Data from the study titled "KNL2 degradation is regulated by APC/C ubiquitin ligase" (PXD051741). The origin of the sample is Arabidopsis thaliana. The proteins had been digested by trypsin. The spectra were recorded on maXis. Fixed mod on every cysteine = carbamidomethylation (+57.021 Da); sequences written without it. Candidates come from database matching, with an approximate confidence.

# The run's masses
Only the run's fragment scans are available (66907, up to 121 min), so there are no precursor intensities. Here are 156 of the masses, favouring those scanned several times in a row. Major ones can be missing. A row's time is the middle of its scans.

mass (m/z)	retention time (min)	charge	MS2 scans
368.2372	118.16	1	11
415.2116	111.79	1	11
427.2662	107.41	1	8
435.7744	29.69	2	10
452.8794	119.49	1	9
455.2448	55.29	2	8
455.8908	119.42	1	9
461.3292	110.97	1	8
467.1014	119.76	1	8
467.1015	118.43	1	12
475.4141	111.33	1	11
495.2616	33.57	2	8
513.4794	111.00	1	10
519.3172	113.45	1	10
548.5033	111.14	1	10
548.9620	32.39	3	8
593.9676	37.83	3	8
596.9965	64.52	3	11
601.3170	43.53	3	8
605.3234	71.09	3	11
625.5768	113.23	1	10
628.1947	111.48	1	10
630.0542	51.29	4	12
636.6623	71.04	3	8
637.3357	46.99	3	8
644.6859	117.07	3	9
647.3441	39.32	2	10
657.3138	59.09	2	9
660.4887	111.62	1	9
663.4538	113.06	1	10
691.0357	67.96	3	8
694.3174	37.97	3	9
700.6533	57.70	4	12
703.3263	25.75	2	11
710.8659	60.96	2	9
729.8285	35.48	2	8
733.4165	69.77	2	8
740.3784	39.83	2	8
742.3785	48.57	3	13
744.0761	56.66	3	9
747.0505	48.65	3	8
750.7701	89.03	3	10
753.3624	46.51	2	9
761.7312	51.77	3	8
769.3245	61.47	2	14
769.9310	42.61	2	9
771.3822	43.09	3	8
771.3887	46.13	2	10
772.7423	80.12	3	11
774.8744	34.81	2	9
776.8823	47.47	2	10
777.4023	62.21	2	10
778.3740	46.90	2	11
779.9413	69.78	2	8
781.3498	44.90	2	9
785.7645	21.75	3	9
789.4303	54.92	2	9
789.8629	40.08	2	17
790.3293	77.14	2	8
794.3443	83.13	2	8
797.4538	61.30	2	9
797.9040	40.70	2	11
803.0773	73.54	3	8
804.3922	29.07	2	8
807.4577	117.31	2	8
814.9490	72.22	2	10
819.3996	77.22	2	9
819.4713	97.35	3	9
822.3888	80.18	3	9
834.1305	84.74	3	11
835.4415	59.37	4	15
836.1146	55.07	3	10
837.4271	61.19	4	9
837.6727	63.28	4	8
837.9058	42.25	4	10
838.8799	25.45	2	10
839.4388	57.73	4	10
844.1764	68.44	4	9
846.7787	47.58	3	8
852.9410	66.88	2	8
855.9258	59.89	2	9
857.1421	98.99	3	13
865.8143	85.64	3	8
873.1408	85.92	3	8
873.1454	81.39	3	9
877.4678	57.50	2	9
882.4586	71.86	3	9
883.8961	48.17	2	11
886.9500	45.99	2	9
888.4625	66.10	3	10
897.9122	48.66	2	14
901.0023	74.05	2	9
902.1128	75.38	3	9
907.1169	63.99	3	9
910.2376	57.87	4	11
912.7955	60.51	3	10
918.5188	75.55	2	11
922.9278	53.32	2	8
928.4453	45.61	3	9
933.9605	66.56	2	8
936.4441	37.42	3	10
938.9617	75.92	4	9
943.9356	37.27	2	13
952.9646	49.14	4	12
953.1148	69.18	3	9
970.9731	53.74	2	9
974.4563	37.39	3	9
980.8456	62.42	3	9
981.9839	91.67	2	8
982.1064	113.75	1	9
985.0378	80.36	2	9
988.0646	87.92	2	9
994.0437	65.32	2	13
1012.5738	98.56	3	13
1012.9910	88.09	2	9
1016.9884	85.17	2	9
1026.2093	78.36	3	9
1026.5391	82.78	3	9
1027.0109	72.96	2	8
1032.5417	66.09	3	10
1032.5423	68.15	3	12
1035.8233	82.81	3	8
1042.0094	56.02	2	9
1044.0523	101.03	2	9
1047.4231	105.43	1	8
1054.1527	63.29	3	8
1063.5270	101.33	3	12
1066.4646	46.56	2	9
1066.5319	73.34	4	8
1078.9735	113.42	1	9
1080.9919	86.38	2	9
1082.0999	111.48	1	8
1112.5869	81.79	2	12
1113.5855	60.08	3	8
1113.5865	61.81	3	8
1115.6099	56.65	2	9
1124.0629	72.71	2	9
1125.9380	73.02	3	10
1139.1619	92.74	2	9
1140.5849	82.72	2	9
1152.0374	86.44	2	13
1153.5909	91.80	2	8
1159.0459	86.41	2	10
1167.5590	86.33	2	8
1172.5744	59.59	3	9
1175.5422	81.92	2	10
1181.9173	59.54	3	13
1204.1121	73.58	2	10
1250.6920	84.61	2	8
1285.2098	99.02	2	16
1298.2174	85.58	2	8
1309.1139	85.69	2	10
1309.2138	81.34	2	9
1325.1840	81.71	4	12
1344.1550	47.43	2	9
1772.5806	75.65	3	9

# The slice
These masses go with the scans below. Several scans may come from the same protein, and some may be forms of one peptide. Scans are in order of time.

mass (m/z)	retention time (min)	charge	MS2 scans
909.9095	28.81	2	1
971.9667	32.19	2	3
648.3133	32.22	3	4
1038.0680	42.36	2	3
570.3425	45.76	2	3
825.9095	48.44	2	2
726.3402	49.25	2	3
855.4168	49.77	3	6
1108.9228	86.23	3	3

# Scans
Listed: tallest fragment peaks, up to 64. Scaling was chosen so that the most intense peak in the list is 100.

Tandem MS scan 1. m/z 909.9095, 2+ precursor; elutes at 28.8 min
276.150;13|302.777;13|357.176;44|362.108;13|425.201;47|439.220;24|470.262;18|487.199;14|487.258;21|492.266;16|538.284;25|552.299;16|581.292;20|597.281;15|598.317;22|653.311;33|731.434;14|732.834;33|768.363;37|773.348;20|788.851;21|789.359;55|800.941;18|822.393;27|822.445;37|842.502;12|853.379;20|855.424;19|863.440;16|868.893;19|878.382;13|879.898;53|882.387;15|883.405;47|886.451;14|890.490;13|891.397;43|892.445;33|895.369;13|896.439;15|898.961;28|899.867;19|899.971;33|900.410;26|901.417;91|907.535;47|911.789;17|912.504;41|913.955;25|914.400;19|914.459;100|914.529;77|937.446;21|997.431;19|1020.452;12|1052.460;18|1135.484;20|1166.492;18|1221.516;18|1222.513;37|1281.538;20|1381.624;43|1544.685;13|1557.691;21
What each peak is: 425.201 y3 +YDK; 538.284 y4 +I; 653.311 y5 +D; 882.387 y7 +N(+0.98)N; 997.431 y8 +D; 1221.516 y10 +SH; 788.851 y13(2+) +NLQ; 853.379 y14(2+) +E; 357.176 b3 +IEN; 470.262 b4 +L; 598.317 b5 +Q; 937.446 b8 +SHD; 1052.460 b9 +N(+0.98); 1166.492 b10 +N; 1281.538 b11 +D; 1557.691 b13 +IY; 581.292 b5-NH3
Proposed sequence: IENLQSHDN(+0.98)NDIYDK 0.55; alternatively IENLQSHDNN(+0.98)DIYDK 0.45

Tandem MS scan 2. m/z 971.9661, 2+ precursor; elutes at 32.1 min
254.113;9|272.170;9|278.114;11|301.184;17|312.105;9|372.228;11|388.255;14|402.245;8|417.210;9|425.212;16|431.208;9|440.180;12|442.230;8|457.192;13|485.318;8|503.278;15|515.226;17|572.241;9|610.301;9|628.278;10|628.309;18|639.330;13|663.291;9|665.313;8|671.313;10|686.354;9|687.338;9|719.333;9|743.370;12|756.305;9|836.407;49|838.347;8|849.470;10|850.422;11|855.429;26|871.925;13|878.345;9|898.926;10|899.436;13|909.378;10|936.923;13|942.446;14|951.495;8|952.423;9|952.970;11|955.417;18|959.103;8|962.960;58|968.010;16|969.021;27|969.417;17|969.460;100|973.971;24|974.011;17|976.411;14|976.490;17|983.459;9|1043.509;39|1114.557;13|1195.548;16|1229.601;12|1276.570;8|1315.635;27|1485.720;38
What each peak is: 388.255 y3 +QIK; 503.278 y4 +D; 855.429 y8; 942.446 y9 +S; 1043.509 y10 +T; 1114.557 y11 +A; 1315.635 y13 +SN; 1485.720 y15 +GI; 743.370 y15(2+); 836.407 y16(2+) +W; 871.925 y17(2+) +A; 515.226 b5; 628.309 b6 +I; 898.926 b18(2+); 254.113 b3-H2O; 610.301 b6-H2O; 983.459 b10-H2O; 962.960 parent-H2O(2+)
Proposed sequence: EAAWGISNATSGGTHDQIK 0.99

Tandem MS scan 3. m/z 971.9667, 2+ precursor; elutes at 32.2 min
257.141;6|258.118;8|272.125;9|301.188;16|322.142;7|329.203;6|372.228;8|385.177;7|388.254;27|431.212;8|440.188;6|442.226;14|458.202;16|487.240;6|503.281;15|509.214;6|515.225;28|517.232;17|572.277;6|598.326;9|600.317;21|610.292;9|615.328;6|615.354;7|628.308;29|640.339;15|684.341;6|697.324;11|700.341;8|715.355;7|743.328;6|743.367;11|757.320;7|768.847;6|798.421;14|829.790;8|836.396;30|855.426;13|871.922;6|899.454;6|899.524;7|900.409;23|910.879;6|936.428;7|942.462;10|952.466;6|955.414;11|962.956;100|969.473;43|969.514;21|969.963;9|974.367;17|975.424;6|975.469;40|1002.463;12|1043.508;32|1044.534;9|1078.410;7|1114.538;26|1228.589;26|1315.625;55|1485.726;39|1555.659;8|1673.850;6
The same precursor as scan 2 and at about the same time. The peaks in common include that scan's y9, y10, y11, y13, y15, y15(2+), y16(2+) and y17(2+).
What each peak is: 388.254 y3 +QIK; 503.281 y4 +D; 640.339 y5 +H; 855.426 y8 +GGT; 942.462 y9 +S; 1043.508 y10 +T; 1114.538 y11 +A; 1228.589 y12 +N; 1315.625 y13 +S; 1485.726 y15 +GI; 743.367 y15(2+); 836.396 y16(2+) +W; 871.922 y17(2+) +A; 272.125 b3 +EAA; 458.202 b4 +W; 515.225 b5 +G; 628.308 b6 +I; 900.409 b9 +SNA; 1555.659 b16; 440.188 b4-H2O; 610.292 b6-H2O; 697.324 b7-H2O; 962.956 parent-H2O(2+)
Proposed sequence: EAAWGISNATSGGTHDQIK 0.99

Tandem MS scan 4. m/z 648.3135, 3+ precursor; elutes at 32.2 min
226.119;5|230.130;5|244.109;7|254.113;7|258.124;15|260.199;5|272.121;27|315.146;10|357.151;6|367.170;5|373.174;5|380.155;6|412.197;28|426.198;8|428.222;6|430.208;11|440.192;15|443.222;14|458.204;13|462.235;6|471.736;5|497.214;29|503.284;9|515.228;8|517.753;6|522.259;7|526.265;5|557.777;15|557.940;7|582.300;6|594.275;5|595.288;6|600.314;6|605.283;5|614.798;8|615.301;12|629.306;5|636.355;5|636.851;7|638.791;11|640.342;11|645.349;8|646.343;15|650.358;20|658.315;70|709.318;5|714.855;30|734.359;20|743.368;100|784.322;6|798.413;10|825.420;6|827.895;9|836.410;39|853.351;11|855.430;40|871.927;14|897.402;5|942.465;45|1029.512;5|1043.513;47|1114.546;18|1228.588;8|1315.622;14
The same neutral mass as scan 3, in a different charge state and at about the same time. The peaks in common include that scan's y9, y10, y11, y12, y13, y15(2+), y16(2+) and y17(2+).
What each peak is: 260.199 y2 +IK; 503.284 y4 +DQ; 640.342 y5 +H; 798.413 y7 +GT; 855.430 y8 +G; 428.222 y8(2+); 942.465 y9 +S; 471.736 y9(2+); 1043.513 y10 +T; 522.259 y10(2+); 1114.546 y11 +A; 557.777 y11(2+); 1228.588 y12 +N; 614.798 y12(2+); 1315.622 y13 +S; 658.315 y13(2+); 714.855 y14(2+) +I; 743.368 y15(2+) +G; 836.410 y16(2+) +W; 557.940 y16(3+); 871.927 y17(2+) +A; 272.121 b3 +EAA; 458.204 b4 +W; 515.228 b5 +G; 734.359 y15-H2O(2+); 827.895 y16-NH3(2+); 254.113 b3-H2O; 440.192 b4-H2O; 497.214 b5-H2O; 430.208 a4; 230.130 AW-CO internal; 244.109 WG internal; 258.124 AW internal; 315.146 AWG internal; 615.301 y12(2+) isotope
Proposed sequence: EAAWGISNATSGGTHDQIK 0.99

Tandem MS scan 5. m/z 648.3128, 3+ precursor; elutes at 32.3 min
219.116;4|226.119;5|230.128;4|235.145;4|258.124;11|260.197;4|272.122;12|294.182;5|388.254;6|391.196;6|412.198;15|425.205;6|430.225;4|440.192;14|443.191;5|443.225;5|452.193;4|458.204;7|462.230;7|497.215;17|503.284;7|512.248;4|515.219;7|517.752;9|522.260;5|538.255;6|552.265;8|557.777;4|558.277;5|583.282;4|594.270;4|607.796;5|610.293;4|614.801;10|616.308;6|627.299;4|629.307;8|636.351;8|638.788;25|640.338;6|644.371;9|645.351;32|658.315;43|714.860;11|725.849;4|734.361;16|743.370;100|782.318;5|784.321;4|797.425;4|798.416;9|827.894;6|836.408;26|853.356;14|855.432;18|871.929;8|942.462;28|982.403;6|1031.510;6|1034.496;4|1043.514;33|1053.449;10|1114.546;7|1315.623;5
The same neutral mass as scan 2, at another charge and at about the same time. The peaks in common include that scan's y8, y9, y10, y11, y13, y15(2+), y16(2+) and y17(2+).
What each peak is: 260.197 y2 +IK; 388.254 y3 +Q; 503.284 y4 +D; 640.338 y5 +H; 798.416 y7 +GT; 855.432 y8 +G; 942.462 y9 +S; 1043.514 y10 +T; 522.260 y10(2+); 1114.546 y11 +A; 557.777 y11(2+); 614.801 y12(2+) +N; 1315.623 y13 +S; 658.315 y13(2+); 714.860 y14(2+) +I; 743.370 y15(2+) +G; 836.408 y16(2+) +W; 871.929 y17(2+) +A; 272.122 b3 +EAA; 458.204 b4 +W; 515.219 b5 +G; 391.196 y7-NH3(2+); 734.361 y15-H2O(2+); 827.894 y16-NH3(2+); 440.192 b4-H2O; 497.215 b5-H2O; 610.293 b6-H2O; 230.128 AW-CO internal; 258.124 AW internal; 558.277 y11(2+) isotope
Proposed sequence: EAAWGISNATSGGTHDQIK 0.99

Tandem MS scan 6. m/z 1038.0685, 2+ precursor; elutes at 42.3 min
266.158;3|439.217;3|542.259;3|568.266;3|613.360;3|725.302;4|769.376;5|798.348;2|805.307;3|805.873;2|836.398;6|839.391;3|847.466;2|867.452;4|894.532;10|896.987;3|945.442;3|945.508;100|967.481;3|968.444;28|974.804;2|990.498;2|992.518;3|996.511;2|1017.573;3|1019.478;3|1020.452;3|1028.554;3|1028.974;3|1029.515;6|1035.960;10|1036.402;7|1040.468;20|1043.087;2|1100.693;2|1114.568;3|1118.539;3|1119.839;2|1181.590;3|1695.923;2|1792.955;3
What each peak is: 613.360 y5; 894.532 y8 +PAL; 1695.923 y15; 1792.955 y16 +P; 896.987 y16(2+); 945.508 y17(2+) +P; 1181.590 b11; 542.259 PPAFE internal
Proposed sequence: GKPPPAFEQTQPALPVLER 0.90

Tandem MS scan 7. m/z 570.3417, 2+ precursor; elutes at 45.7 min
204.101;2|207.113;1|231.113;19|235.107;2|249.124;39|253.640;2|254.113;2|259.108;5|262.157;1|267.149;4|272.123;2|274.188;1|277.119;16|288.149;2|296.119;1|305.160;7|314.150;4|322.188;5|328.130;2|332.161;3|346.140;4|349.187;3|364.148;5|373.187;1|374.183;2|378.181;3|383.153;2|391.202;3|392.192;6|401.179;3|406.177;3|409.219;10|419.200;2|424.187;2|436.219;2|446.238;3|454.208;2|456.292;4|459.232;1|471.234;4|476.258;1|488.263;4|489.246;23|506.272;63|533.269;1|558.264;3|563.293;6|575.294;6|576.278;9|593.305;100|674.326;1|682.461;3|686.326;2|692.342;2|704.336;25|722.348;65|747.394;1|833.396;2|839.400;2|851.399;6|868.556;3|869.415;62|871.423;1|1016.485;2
What each peak is: nothing assigned
Proposed sequence: no reliable match

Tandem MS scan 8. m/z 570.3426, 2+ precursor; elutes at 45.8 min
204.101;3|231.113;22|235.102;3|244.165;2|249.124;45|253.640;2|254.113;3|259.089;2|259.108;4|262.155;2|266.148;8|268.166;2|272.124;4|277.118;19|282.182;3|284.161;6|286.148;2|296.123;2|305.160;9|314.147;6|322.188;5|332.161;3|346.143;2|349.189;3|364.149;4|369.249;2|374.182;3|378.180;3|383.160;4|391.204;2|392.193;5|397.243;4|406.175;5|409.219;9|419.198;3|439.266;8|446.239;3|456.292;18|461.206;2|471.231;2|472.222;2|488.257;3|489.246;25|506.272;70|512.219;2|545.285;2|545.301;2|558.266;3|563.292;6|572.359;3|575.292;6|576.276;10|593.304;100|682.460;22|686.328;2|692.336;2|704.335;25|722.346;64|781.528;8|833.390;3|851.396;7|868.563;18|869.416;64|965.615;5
What each peak is: 456.292 y4; 682.460 y6 +LI; 781.528 y7 +V; 868.563 y8 +S; 965.615 y9 +P; 272.124 b3 +SSP; 439.266 y4-NH3; 254.113 b3-H2O
Proposed sequence: SSPSVLIPALR 0.80

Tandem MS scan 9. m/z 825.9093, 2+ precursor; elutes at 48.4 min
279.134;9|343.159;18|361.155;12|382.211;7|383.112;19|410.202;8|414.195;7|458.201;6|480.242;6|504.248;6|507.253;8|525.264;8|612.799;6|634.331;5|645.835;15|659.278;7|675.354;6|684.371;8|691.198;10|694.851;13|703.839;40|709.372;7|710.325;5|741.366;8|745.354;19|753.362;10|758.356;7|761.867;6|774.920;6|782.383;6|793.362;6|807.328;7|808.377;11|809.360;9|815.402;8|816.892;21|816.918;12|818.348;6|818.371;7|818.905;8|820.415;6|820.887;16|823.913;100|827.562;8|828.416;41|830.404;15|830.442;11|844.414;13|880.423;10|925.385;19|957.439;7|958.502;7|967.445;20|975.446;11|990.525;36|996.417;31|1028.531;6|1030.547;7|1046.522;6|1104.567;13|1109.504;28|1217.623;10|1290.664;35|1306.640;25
What each peak is: 880.423 y7; 967.445 y8 +S; 1290.664 y11 +PLL; 645.835 y11(2+); 361.155 b4; 458.201 b5 +P; 684.371 b7 +LL; 1046.522 b10 +SQF; 753.362 y13-NH3(2+); 1028.531 b10-H2O; 816.918 parent-H2O(2+)
Proposed sequence: GAMTPLLSQFNENTK 0.55

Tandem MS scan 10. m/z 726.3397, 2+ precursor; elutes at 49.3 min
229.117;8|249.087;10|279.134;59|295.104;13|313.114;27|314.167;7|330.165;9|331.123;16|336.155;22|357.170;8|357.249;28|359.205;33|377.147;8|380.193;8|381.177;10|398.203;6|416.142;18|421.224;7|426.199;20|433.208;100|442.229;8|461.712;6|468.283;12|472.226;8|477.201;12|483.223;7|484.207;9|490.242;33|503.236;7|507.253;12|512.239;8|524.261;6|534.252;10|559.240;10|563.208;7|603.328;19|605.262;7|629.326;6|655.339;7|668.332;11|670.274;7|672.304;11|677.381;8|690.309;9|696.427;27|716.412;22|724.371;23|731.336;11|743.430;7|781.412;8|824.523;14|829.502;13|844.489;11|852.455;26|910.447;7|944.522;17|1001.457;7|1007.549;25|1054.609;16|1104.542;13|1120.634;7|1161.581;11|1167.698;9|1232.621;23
What each peak is: nothing assigned
Proposed sequence: no peptide assigned
Seems to contain ions of: ENSLFGGDADITEKPIEPIK/3 at m/z 725.04, with 331.123 b3; 357.249 y3; 696.427 y6; 824.523 y7; 1054.609 y9; 1167.698 y10

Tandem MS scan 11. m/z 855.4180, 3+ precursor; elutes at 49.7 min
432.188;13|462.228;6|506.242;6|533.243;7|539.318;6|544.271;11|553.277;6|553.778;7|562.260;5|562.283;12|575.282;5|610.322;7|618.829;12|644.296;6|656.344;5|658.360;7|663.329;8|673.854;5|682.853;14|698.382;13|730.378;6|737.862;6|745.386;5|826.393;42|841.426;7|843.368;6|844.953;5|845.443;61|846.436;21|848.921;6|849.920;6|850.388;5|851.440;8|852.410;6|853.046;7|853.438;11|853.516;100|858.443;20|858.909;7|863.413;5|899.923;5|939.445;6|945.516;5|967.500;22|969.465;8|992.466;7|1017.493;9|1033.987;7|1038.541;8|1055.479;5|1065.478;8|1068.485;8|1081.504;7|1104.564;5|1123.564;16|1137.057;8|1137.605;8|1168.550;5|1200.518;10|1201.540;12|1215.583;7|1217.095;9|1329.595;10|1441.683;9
What each peak is: 1200.518 y9; 1441.683 y11 +LK; 1123.564 b12; 562.283 b12(2+); 618.829 b13(2+) +L; 1217.095 b22(2+); 553.277 b12-H2O(2+); 553.778 b12-NH3(2+); 610.322 b13-NH3(2+)
Proposed sequence: ASVRGGGSLHNSLKEFEHFM(+15.99)MTL 0.30; alternatively ASVRGGGSLHNSLKEFEHFMM(+15.99)TL 0.30

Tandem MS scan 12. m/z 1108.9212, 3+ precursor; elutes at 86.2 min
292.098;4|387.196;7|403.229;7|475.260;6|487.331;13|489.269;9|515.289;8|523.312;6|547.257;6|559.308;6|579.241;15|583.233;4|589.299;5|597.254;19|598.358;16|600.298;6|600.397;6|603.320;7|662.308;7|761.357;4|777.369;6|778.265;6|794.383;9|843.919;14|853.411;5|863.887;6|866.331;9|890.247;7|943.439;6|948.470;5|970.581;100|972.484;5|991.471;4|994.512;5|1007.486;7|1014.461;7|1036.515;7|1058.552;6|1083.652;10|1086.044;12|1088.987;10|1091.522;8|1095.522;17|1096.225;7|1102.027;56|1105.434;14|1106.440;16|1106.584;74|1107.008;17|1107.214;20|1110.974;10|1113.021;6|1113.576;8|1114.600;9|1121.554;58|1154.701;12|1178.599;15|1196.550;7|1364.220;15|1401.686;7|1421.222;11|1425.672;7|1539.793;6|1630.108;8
What each peak is: 487.331 y4; 600.397 y5 +L; 970.581 y8 +PCL; 1083.652 y9 +L; 1154.701 y10 +A; 1364.220 y24(2+); 598.358 b6
Proposed sequence: TIGNIVTGDDLQTQMVLDQQALPCLLNLLK 0.60

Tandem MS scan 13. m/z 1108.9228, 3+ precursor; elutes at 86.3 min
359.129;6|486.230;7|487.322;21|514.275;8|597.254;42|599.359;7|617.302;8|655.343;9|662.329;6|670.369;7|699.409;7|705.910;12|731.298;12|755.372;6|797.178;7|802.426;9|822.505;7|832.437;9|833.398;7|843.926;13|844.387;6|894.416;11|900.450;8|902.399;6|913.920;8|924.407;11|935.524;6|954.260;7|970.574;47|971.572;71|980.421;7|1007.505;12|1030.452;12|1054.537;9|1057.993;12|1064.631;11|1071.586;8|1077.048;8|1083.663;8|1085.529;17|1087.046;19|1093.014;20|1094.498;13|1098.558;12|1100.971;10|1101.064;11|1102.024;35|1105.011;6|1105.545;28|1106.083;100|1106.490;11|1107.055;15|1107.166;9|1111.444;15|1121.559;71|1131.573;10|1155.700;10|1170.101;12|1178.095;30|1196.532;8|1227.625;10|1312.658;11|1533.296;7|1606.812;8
What each peak is: 487.322 y4; 970.574 y8; 1083.663 y9 +L; 705.910 y12(2+) +QQA; 699.409 b7; 1227.625 b12
Proposed sequence: TIGNIVTGDDLQTQMVLDQQALPCLLNLLK 0.60

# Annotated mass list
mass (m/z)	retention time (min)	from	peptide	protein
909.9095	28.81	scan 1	IENLQSHDN(+0.98)NDIYDK (site uncertain)	IMPA3
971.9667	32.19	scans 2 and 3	EAAWGISNATSGGTHDQIK	IMPA3
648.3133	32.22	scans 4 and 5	EAAWGISNATSGGTHDQIK	IMPA3
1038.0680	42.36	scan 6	GKPPPAFEQTQPALPVLER	IMPA3
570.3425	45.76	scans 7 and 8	SSPSVLIPALR (uncertain)	IMPA3, if the peptide is right
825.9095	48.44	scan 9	GAMTPLLSQFNENTK (uncertain)	IMPA3, if the peptide is right
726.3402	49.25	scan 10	unassigned	-
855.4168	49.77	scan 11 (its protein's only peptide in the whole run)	ASVRGGGSLHNSLKEFEHFM(+15.99)MTL (only a guess)	UDP-Glycosyltransferase superfamily protein (F4J962), if the peptide is right (rests on one peptide)
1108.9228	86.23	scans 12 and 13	TIGNIVTGDDLQTQMVLDQQALPCLLNLLK (uncertain)	IMPA3, if the peptide is right

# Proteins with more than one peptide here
- Scans 1, 2, 3, 4, 5 and 6: 3 peptides of Importin subunit alpha-3 (IMPA3, O04294). These scans cover residues 234-252, 391-409 and 474-488 of its 531 residues. Scans 8, 9, 12 and 13 may belong here too.